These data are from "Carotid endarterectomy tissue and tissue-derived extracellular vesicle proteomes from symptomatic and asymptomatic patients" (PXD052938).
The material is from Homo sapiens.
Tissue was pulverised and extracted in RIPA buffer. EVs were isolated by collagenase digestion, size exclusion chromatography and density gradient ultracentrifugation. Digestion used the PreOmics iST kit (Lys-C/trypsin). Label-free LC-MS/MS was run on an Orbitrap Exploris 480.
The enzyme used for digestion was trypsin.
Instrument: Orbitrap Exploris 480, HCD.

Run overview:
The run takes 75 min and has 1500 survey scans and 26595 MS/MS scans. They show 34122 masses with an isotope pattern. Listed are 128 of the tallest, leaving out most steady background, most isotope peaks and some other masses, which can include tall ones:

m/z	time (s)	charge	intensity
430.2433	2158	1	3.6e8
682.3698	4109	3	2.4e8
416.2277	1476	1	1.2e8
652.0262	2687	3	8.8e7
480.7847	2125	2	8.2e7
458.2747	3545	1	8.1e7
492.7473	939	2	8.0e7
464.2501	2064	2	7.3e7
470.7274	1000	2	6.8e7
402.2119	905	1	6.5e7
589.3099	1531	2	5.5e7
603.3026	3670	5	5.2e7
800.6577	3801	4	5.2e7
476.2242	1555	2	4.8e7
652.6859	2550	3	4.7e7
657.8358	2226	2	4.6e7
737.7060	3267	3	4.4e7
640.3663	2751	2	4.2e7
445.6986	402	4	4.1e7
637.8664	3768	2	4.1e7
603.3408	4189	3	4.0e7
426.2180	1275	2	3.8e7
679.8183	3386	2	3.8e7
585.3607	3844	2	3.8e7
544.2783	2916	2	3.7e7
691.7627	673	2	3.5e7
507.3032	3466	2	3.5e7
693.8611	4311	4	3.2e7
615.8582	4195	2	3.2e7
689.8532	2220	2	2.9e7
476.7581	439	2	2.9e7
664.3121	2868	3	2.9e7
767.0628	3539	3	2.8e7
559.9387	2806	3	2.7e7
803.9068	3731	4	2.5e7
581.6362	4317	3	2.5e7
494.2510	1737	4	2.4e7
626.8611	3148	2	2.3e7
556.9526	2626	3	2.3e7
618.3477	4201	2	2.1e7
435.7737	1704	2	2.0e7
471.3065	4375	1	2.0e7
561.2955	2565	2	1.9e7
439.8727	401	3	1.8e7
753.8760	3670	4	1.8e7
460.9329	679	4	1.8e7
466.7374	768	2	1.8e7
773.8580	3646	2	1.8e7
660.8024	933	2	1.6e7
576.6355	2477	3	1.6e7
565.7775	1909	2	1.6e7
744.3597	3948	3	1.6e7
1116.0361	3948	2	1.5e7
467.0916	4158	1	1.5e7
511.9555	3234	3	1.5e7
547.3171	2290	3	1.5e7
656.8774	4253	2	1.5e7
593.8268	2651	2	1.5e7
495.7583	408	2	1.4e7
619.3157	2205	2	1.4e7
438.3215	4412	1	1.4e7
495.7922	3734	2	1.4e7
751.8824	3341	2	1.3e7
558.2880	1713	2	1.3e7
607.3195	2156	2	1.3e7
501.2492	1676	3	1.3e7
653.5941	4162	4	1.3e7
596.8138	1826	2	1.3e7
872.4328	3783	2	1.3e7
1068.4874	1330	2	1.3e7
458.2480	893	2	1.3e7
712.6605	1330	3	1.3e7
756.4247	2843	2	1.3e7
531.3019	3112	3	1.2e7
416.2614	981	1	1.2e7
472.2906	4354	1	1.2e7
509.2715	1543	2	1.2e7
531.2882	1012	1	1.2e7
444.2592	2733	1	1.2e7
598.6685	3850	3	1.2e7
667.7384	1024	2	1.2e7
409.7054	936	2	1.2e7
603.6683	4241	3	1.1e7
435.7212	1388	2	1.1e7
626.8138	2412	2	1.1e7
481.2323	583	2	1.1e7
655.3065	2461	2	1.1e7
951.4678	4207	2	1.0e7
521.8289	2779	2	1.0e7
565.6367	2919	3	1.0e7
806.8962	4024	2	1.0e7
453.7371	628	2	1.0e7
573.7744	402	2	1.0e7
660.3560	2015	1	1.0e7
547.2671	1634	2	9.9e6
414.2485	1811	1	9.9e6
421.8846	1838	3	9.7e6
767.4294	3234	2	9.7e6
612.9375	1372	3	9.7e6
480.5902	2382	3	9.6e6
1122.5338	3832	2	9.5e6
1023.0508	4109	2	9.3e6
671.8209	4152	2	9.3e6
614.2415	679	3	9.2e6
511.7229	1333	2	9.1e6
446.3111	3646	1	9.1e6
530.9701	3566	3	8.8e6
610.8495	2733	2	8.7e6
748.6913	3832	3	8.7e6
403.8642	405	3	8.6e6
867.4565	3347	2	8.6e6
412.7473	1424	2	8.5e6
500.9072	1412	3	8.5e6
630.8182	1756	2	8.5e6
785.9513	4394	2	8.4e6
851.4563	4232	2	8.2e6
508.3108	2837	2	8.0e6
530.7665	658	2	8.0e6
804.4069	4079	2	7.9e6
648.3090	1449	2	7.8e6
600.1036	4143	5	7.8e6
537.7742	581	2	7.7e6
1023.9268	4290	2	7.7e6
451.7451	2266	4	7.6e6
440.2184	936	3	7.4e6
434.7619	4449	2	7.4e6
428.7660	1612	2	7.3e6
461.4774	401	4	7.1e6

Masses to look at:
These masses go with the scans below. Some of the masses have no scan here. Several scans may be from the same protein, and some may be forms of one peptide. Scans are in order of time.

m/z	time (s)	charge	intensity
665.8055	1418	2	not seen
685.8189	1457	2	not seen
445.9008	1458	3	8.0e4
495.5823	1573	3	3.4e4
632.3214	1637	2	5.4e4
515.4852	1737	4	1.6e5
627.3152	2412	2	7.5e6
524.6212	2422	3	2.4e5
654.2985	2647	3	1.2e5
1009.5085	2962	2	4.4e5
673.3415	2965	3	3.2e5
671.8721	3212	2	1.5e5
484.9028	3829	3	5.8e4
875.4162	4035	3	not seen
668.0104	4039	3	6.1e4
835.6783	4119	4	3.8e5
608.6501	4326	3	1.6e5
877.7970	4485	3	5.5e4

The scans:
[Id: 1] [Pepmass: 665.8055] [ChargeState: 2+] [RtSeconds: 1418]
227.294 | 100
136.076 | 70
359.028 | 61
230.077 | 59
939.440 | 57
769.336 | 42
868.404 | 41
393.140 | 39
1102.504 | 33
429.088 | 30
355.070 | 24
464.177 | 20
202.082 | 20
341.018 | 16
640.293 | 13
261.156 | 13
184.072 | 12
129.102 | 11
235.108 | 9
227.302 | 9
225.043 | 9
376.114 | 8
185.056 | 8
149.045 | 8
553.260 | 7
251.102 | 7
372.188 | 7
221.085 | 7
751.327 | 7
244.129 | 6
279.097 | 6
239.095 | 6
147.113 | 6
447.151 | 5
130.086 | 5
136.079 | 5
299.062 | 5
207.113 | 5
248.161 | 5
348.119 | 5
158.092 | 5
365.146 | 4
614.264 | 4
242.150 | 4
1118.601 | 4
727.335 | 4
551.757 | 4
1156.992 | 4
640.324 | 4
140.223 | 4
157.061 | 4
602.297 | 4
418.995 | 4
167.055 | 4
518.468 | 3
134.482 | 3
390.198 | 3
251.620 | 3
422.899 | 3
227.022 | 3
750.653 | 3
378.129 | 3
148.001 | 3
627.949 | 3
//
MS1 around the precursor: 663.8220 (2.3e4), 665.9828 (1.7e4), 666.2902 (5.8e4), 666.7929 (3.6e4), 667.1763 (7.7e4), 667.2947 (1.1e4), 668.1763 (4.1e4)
Annotation: nothing assigned
Top candidate: no reliable match

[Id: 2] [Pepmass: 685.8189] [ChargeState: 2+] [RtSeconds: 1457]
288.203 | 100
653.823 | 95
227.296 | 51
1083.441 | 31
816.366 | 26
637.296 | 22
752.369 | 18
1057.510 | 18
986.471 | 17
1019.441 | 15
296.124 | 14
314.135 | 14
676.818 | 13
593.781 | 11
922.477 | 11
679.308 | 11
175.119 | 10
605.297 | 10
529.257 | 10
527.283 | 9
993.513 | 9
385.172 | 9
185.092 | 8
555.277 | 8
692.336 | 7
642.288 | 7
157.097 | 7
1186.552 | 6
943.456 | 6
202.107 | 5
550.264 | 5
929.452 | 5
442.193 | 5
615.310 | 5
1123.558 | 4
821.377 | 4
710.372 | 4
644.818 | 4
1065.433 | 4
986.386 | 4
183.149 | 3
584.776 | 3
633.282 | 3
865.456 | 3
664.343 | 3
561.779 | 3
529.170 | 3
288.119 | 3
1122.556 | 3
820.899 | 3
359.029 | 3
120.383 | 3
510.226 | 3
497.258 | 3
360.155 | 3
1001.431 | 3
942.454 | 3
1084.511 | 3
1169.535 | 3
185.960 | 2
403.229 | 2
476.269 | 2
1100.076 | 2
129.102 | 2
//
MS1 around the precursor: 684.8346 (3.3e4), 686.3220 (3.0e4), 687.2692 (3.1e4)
Annotation: 157.097 -> a2, 175.119 -> y1, 185.092 -> b2, 288.119 -> int(SEA), 288.203 -> y2, 296.124 -> b3-H2O, 314.135 -> b3, 385.172 -> b4, 403.229 -> y3, 442.193 -> b5, 497.258 -> y9-CH4SO 2+, 527.283 -> a6, 529.170 -> int(HEM(ox)D), 529.257 -> y9 2+, 550.264 -> y4, 555.277 -> b6, 561.779 -> y10-CH4SO 2+, 584.776 -> y10-H2O 2+, 593.781 -> y10 2+, 605.297 -> y11-CH4SO 2+, 615.310 -> y5-CH4SO, 637.296 -> y11 2+, 653.823 -> parent-CH4SO 2+, 664.343 -> a7, 676.818 -> parent-H2O 2+, 679.308 -> y5, 692.336 -> b7, 752.369 -> y6-CH4SO, 816.366 -> y6, 821.377 -> b8, 865.456 -> y7-CH4SO, 922.477 -> y8-CH4SO, 929.452 -> y7, 986.471 -> y8, 993.513 -> y9-CH4SO, 1019.441 -> b10-CH4SO, 1057.510 -> y9, 1065.433 -> b10-H2O, 1083.441 -> b10, 1122.556 -> y10-CH4SO, 1169.535 -> y10-NH3, 1186.552 -> y10
Top candidate: PSEAGLHEM(ox)DIR
Confidence: 0.99

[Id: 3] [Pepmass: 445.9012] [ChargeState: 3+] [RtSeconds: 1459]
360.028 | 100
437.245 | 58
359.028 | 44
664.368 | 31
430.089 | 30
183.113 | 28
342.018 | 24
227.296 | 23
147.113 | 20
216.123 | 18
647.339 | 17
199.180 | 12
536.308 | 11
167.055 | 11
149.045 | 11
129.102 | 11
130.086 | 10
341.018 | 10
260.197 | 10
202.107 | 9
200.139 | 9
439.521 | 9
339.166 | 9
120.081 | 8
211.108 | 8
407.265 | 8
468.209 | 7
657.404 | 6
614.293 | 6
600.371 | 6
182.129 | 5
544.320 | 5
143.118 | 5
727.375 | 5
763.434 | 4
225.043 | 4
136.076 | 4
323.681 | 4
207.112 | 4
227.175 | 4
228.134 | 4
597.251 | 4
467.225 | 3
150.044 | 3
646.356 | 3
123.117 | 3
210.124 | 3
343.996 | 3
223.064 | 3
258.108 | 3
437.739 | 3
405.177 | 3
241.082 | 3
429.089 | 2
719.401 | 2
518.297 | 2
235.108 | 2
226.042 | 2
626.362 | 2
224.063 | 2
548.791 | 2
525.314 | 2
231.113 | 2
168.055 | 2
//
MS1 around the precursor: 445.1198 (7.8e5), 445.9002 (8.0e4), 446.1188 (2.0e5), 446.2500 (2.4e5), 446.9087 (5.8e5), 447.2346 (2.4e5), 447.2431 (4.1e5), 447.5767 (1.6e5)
Annotation: 129.102 -> y1-H2O, 130.086 -> y1-NH3, 147.113 -> y1, 200.139 -> a2, 210.124 -> b2-H2O, 211.108 -> b2-NH3, 228.134 -> b2, 339.166 -> b3-H2O, 468.209 -> b4-H2O, 525.314 -> y4, 597.251 -> b5, 626.362 -> y5
Top candidate: QVEEE(-h2o)LTHLQK
Confidence: 0.15
Also possible: QVE(-h2o)EELTHLQK - 0.15; QVEE(-h2o)ELTHLQK - 0.10

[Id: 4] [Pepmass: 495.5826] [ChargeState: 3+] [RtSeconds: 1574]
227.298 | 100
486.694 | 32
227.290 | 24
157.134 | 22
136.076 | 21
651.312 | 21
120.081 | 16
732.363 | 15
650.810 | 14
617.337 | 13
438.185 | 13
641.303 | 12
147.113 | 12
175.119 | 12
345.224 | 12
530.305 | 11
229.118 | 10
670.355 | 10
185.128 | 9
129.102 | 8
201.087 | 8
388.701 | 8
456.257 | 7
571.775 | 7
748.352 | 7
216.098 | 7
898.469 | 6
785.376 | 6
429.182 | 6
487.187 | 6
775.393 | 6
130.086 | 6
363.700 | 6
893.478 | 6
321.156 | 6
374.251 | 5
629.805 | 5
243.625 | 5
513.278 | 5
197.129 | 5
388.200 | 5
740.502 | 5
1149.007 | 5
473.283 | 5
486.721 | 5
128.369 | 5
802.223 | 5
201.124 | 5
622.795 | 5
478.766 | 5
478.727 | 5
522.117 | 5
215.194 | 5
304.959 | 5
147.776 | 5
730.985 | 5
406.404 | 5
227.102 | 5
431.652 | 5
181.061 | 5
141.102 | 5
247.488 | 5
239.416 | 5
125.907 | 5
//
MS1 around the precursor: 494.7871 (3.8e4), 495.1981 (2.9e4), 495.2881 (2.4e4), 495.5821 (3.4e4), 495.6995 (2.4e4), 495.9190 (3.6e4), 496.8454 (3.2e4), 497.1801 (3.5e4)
Annotation: 157.134 -> a2, 175.119 -> y1, 185.128 -> b2, 571.775 -> y10 2+, 650.810 -> y12 2+, 651.312 -> y12 2+ isotope, 898.469 -> y8
Top candidate: AIGTDEDLAHSSIR
Confidence: 0.75

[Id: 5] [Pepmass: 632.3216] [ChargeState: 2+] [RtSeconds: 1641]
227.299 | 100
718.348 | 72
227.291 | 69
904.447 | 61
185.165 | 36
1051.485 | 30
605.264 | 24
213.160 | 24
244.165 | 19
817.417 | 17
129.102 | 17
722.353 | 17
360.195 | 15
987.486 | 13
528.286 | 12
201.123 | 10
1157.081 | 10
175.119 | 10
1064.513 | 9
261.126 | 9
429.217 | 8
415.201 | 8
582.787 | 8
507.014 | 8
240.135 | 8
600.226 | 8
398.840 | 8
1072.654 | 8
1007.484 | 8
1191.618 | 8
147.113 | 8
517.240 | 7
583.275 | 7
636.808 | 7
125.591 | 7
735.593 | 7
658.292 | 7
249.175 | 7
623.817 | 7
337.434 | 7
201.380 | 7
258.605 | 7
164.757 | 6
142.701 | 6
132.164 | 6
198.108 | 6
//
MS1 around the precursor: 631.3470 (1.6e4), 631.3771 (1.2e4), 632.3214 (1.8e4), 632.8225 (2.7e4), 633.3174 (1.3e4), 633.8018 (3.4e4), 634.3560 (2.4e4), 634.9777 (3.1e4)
Annotation: 175.119 -> y1, 185.165 -> a2, 213.160 -> b2, 261.126 -> int(LM(ox)), 360.195 -> b3, 429.217 -> b4-H2O, 517.240 -> y9-H2O 2+, 528.286 -> b5-H2O, 582.787 -> y10 2+, 605.264 -> y5, 718.348 -> y6, 817.417 -> y7, 904.447 -> y8, 987.486 -> y9-CH4SO, 1051.485 -> y9
Top candidate: VLM(ox)SVLNDNSR
Confidence: 0.99

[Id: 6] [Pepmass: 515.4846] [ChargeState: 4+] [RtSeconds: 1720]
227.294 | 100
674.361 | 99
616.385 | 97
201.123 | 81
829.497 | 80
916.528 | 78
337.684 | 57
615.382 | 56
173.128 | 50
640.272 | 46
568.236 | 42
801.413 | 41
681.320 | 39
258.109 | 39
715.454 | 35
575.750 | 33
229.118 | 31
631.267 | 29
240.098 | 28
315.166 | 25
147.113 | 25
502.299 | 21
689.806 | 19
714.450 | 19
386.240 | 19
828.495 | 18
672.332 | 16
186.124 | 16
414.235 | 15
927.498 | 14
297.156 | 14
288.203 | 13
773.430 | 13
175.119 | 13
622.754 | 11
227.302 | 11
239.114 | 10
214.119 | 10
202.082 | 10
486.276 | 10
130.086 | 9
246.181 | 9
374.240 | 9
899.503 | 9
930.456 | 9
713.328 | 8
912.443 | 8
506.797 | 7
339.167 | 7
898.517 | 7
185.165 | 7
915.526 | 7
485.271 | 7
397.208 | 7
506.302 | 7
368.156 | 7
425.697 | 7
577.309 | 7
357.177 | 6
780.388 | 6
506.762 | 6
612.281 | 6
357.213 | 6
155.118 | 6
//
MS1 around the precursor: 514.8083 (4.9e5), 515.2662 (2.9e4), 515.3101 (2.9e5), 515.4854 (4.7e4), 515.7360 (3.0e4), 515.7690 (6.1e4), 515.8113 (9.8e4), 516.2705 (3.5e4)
Annotation: 175.119 -> y1, 239.114 -> b2, 288.203 -> y2, 368.156 -> b3, 568.236 -> b5, 575.750 -> y9 2+, 631.267 -> y10-H2O 2+, 640.272 -> y10 2+, 681.320 -> b6, 689.806 -> y11 2+, 780.388 -> b7
Top candidate: THEAEIVEGEN(deam)HTYC(cam)IR
Confidence: 0.80

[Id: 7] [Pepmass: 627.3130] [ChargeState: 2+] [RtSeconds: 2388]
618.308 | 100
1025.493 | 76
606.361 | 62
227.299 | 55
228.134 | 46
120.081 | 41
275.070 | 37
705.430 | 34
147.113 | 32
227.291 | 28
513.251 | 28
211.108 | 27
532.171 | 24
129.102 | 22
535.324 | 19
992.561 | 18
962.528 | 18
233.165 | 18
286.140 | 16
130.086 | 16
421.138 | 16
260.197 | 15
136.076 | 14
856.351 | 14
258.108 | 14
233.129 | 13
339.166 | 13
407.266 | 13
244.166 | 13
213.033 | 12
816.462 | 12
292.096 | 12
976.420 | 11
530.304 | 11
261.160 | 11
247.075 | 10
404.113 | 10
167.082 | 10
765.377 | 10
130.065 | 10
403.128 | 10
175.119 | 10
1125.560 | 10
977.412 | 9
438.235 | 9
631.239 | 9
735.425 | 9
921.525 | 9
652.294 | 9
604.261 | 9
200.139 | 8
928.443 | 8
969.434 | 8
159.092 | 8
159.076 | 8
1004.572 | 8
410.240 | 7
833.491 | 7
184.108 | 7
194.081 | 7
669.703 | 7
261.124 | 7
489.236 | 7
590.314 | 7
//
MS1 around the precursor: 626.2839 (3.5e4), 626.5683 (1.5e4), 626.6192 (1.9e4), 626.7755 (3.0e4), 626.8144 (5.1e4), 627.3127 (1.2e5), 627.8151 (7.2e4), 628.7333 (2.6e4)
Annotation: 120.081 -> F immonium, 129.102 -> y1-H2O, 130.086 -> y1-NH3, 147.113 -> y1, 200.139 -> int(QV-CO), 228.134 -> int(QV), 233.165 -> int(FL-CO), 258.108 -> int(EQ), 260.197 -> y2, 261.160 -> int(FL), 275.070 -> b2-NH3, 292.096 -> b2, 403.128 -> b3-H2O, 404.113 -> b3-NH3, 407.266 -> y3, 421.138 -> b3, 532.171 -> b4-NH3, 535.324 -> y4, 606.361 -> y5, 618.308 -> parent-H2O 2+, 631.239 -> b5-NH3, 705.430 -> y6, 816.462 -> y7-NH3, 833.491 -> y7, 962.528 -> y8, 976.420 -> b8-H2O, 977.412 -> b8-NH3, 1125.560 -> y9
Top candidate: QM(diox)EQVAQFLK
Confidence: 0.90

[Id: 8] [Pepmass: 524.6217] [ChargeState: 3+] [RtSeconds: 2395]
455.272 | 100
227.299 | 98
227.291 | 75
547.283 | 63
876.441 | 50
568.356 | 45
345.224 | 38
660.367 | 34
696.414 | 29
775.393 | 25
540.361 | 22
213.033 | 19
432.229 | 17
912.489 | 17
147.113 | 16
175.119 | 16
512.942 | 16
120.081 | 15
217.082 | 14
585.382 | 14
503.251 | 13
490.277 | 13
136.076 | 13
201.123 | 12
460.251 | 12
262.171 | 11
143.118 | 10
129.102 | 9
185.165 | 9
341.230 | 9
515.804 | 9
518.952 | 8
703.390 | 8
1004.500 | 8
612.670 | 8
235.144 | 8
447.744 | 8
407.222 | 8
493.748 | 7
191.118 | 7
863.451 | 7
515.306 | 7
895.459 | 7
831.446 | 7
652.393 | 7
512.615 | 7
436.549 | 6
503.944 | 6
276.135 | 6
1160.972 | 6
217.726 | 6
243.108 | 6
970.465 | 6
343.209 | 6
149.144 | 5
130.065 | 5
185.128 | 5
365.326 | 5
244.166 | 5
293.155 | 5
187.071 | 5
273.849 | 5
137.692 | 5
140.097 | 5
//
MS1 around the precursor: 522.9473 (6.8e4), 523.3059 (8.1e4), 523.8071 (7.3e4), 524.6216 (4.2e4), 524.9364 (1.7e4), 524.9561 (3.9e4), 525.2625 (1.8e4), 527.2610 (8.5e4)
Annotation: 175.119 -> y1, 185.128 -> int(IA), 201.123 -> int(LS), 217.082 -> int(TD), 341.230 -> b3, 345.224 -> y3, 447.744 -> b8-H2O 2+, 455.272 -> b4, 460.251 -> y4, 493.748 -> y9-H2O 2+, 540.361 -> a5, 547.283 -> y5, 568.356 -> b5, 660.367 -> y6, 696.414 -> b6, 775.393 -> y7, 876.441 -> y8, 895.459 -> b8-NH3, 912.489 -> b8, 1004.500 -> y9
Top candidate: RIANLQTDLSDGLR
Confidence: 0.99

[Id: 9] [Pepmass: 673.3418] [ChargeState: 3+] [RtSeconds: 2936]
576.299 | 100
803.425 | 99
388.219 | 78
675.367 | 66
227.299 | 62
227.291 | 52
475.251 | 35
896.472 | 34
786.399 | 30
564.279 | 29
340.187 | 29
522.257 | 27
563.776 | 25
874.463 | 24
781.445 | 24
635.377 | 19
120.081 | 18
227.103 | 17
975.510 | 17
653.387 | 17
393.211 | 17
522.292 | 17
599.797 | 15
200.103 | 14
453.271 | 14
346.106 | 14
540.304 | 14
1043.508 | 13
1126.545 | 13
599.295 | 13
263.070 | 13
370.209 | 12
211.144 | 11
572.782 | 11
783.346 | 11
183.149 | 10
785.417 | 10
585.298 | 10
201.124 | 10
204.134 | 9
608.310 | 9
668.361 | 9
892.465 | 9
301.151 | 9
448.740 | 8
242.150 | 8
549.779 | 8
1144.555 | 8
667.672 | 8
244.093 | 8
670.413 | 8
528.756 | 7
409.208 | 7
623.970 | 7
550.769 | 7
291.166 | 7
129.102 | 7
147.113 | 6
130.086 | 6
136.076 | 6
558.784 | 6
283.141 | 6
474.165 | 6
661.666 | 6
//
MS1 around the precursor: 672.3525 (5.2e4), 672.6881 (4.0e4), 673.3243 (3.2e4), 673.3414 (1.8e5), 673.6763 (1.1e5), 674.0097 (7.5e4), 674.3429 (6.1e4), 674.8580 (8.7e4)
Annotation: 129.102 -> y1-H2O, 130.086 -> y1-NH3, 147.113 -> y1, 183.149 -> a2, 200.103 -> int(AQ), 201.124 -> int(IS), 204.134 -> y2, 211.144 -> b2, 227.103 -> int(PE), 242.150 -> int(IQ), 244.093 -> int(QD), 263.070 -> int(DM(ox)), 283.141 -> int(TAQ-H2O), 291.166 -> y3, 301.151 -> int(TAQ), 340.187 -> b3, 370.209 -> y4-H2O, 388.219 -> y4, 393.211 -> y8-H2O 2+, 453.271 -> b4, 475.251 -> y5, 522.292 -> b5-H2O, 540.304 -> b5, 576.299 -> y6, 635.377 -> b6-H2O, 653.387 -> b6, 667.672 -> parent-NH3 3+, 668.361 -> int(PEISIQ), 675.367 -> y7, 781.445 -> b7, 785.417 -> y8-H2O, 786.399 -> y8-NH3, 803.425 -> y8, 874.463 -> y9, 896.472 -> b8, 975.510 -> y10, 1043.508 -> b9, 1126.545 -> b10-H2O, 1144.555 -> b10
Top candidate: IPEISIQDM(ox)TAQVTSPSGK
Confidence: 0.90
Also possible: PIEISIQDM(ox)TAQVTSPSGK - 0.05

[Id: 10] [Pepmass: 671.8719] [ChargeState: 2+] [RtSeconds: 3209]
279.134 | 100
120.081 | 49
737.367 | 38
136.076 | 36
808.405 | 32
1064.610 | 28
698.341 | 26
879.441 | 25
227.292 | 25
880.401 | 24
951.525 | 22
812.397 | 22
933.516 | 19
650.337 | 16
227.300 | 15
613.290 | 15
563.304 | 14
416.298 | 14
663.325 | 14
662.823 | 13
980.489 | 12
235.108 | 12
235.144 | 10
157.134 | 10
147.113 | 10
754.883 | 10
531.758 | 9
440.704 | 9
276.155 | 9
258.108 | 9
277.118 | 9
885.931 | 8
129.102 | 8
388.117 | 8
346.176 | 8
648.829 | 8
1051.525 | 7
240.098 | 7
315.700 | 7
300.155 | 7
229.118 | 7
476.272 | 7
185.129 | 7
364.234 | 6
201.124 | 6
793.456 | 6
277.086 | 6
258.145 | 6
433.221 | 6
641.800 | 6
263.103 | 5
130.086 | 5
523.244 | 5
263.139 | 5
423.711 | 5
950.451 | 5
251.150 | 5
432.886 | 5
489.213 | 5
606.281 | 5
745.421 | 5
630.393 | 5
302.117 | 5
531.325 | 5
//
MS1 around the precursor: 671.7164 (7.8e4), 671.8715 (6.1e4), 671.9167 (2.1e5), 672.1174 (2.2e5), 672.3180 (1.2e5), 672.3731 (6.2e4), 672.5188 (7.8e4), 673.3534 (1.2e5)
Annotation: nothing assigned
Top candidate: no peptide assigned

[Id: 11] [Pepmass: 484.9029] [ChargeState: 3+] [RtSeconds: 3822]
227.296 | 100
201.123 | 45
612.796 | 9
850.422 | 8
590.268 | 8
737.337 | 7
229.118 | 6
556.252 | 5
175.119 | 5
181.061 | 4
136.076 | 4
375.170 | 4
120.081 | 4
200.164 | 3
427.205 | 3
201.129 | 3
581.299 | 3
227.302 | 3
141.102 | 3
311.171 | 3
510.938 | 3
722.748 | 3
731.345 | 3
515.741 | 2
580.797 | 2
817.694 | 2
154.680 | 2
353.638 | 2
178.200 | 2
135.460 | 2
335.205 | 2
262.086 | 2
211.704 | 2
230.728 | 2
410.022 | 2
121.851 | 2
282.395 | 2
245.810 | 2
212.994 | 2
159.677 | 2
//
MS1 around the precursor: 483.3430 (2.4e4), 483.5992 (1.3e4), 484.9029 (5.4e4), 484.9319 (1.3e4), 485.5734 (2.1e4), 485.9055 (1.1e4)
Annotation: 120.081 -> F immonium, 136.076 -> Y immonium, 175.119 -> y1, 201.123 -> a2, 229.118 -> b2, 375.170 -> int(INM(ox)), 427.205 -> y3, 556.252 -> y8 2+, 580.797 -> y9-CH4SO 2+, 581.299 -> y9-CH4SO 2+ isotope, 590.268 -> y4, 612.796 -> y9 2+, 737.337 -> y5, 850.422 -> y6
Top candidate: DIINM(ox)LFYHDR
Confidence: 0.99

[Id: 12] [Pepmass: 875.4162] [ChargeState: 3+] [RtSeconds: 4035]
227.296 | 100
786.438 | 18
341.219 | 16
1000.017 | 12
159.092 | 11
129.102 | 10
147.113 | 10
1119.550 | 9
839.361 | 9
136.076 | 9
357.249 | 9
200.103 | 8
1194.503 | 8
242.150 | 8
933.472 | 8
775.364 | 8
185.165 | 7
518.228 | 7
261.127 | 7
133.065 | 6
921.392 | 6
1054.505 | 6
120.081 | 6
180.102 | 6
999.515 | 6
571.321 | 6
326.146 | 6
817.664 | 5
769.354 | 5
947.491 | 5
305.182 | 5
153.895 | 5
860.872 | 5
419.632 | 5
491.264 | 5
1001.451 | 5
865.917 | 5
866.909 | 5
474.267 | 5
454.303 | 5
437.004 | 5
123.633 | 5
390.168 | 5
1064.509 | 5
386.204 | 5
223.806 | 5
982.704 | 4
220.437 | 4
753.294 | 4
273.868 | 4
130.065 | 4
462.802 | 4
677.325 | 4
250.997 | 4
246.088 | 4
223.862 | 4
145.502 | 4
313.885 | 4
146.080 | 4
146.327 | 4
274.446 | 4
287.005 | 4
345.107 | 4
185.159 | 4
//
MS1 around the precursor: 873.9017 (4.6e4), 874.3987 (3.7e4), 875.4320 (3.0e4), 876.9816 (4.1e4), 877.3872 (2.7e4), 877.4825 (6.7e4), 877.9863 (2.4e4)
Annotation: 129.102 -> y1-H2O, 136.076 -> Y immonium, 147.113 -> y1, 159.092 -> W immonium, 261.127 -> b2, 326.146 -> int(PNN), 357.249 -> y3, 390.168 -> b3, 518.228 -> b4, 775.364 -> b7-CH4SO, 786.438 -> y8, 839.361 -> b7, 933.472 -> y9, 1119.550 -> y10
Top candidate: LM(ox)EQYGTPNNIDIWM(ox)GGVSEPLK
Confidence: 0.90
Further peaks fit a co-eluting peptide: VLQLTSWDEDAWASK (2+), giving 305.182 -> y3, 341.219 -> b3, 454.303 -> b4, 491.264 -> y4, 677.325 -> y6, 921.392 -> y8, 1194.503 -> y10

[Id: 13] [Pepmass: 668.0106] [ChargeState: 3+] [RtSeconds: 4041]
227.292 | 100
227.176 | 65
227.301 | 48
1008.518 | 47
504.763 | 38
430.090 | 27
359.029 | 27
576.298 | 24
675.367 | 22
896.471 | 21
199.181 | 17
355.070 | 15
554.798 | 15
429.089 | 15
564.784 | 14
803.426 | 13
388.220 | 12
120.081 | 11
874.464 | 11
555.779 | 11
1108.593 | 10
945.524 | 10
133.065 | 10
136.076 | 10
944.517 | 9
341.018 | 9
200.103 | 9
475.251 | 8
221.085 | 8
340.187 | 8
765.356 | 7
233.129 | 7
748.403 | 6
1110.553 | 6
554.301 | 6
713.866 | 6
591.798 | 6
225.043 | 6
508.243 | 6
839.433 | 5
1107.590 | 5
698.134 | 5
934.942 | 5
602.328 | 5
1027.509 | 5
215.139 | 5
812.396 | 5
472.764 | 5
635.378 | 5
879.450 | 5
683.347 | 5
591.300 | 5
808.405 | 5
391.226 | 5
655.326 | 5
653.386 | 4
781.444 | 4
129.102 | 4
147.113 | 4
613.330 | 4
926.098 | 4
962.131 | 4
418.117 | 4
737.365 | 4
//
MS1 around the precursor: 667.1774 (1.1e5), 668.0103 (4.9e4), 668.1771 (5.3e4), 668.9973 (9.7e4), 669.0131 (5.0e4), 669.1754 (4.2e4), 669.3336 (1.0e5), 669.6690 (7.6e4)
Relative to scan 9, the neutral mass is about 15.99 Da lighter. The peaks in common include scan 9's b8, y1, y4, y5, y6, y7, y8 and y9. Shifted by that mass: scan 9's b9 to 1027.509.
Annotation: 129.102 -> y1-H2O, 147.113 -> y1, 340.187 -> b3, 388.220 -> y4, 475.251 -> y5, 576.298 -> y6, 635.378 -> b6-H2O, 653.386 -> b6, 675.367 -> y7, 781.444 -> b7, 803.426 -> y8, 874.464 -> y9, 879.450 -> b8-NH3, 896.471 -> b8, 1027.509 -> b9, 1110.553 -> b10-H2O
Top candidate: IPEISIQDMTAQVTSPSGK
Confidence: 0.99

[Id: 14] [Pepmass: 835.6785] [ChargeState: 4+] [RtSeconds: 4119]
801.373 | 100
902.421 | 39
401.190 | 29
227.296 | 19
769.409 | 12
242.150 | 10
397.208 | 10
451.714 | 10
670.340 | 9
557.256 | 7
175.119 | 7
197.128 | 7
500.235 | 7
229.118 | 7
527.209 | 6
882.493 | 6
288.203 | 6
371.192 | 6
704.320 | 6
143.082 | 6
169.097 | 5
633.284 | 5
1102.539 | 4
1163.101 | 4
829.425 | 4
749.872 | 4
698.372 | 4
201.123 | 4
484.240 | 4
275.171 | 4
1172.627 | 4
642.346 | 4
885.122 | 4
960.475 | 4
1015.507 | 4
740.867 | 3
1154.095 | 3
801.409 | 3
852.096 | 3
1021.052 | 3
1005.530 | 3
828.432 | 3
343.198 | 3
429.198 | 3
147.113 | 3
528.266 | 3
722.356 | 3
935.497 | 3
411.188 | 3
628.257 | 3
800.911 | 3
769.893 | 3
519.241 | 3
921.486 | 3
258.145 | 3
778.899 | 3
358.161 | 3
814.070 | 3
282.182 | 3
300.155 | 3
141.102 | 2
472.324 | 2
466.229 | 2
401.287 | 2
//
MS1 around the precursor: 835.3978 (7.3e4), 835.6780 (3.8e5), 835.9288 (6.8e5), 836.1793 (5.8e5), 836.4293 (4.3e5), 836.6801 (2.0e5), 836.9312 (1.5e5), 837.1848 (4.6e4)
Annotation: nothing assigned
Top candidate: none found

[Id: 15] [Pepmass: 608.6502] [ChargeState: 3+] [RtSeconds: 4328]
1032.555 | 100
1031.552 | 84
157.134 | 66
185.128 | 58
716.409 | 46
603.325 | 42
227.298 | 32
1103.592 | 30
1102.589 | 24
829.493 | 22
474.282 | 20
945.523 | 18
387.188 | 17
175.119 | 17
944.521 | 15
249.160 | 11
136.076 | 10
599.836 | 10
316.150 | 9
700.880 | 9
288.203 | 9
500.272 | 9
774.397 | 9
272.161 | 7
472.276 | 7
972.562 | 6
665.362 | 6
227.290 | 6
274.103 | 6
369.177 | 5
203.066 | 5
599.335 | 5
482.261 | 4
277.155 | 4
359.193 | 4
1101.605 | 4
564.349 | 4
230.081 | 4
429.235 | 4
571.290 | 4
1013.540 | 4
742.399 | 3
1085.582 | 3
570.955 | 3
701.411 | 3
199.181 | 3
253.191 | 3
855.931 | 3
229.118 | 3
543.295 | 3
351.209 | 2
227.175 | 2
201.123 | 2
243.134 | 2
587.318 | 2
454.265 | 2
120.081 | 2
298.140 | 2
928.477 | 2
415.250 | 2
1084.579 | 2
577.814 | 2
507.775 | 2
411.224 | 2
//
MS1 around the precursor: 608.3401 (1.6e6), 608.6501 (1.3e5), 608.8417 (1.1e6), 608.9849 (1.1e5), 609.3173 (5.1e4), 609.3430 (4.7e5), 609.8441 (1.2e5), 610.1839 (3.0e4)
Annotation: 136.076 -> Y immonium, 175.119 -> y1, 249.160 -> a2, 277.155 -> b2, 288.203 -> y2, 351.209 -> y5 2+, 564.349 -> y4, 570.955 -> y14 3+, 571.290 -> y14 3+ isotope, 587.318 -> parent-CH4SO 3+, 599.335 -> y10-NH3 2+, 665.362 -> y11 2+, 700.880 -> y12 2+, 701.411 -> y5, 774.397 -> y13 2+, 855.931 -> y14 2+, 972.562 -> y8, 1084.579 -> y9-NH3, 1101.605 -> y9
Top candidate: IYM(ox)ADLESALHYILR
Confidence: 0.90
Further peaks fit a co-eluting peptide: LASDLLEWIR (2+), giving 185.128 -> b2, 272.161 -> b3, 387.188 -> b4, 474.282 -> y3, 500.272 -> b5, 603.325 -> y4, 716.409 -> y5, 742.399 -> b7, 829.493 -> y6, 928.477 -> b8, 944.521 -> y7, 1031.552 -> y8, 1102.589 -> y9

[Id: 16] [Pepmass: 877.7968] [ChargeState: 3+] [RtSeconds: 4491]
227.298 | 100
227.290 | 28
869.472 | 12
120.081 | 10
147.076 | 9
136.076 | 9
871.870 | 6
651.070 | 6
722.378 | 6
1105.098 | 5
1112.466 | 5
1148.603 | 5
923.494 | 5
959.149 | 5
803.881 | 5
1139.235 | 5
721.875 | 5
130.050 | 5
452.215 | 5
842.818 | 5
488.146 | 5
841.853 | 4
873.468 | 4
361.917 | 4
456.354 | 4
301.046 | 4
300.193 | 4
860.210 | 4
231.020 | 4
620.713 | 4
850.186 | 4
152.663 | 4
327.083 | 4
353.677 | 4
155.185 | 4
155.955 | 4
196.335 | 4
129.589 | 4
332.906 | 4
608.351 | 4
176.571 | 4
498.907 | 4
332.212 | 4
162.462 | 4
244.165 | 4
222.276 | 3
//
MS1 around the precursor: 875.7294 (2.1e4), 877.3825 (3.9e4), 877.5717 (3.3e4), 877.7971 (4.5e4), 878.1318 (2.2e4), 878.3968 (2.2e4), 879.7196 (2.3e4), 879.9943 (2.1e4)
Annotation: nothing assigned
Top candidate: unassigned

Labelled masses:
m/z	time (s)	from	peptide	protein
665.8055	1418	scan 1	unassigned	-
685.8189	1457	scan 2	PSEAGLHEM(ox)DIR	FLNA
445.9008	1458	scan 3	QVEEE(-h2o)LTHLQK (only a guess)	a variant or close relative of TPM2, if the peptide is right
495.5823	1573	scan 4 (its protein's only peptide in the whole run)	AIGTDEDLAHSSIR (uncertain)	NFS1, if the peptide is right (rests on one peptide)
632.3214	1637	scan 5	VLM(ox)SVLNDNSR	C2
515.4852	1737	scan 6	THEAEIVEGEN(deam)HTYC(cam)IR (uncertain)	FLNA, if the peptide is right
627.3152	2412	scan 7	QM(diox)EQVAQFLK	TAGLN
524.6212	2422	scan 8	RIANLQTDLSDGLR	FLNA
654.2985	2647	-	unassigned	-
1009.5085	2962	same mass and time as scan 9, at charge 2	IPEISIQDM(ox)TAQVTSPSGK	FLNA
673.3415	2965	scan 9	IPEISIQDM(ox)TAQVTSPSGK	FLNA
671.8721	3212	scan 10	unassigned	-
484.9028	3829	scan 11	DIINM(ox)LFYHDR	PYGL
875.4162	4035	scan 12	LM(ox)EQYGTPNNIDIWM(ox)GGVSEPLK	MPO
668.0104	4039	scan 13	IPEISIQDMTAQVTSPSGK	FLNA
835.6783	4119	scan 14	unassigned	-
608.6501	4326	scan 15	IYM(ox)ADLESALHYILR	QSOX1
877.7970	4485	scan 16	unassigned	-

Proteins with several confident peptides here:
- Scans 2, 8, 9 and 13: 3 peptides of Filamin-A (FLNA, P21333). These scans cover residues 63-76, 1834-1845 and 2166-2184 of its 2647 residues. Scan 6 may belong here too.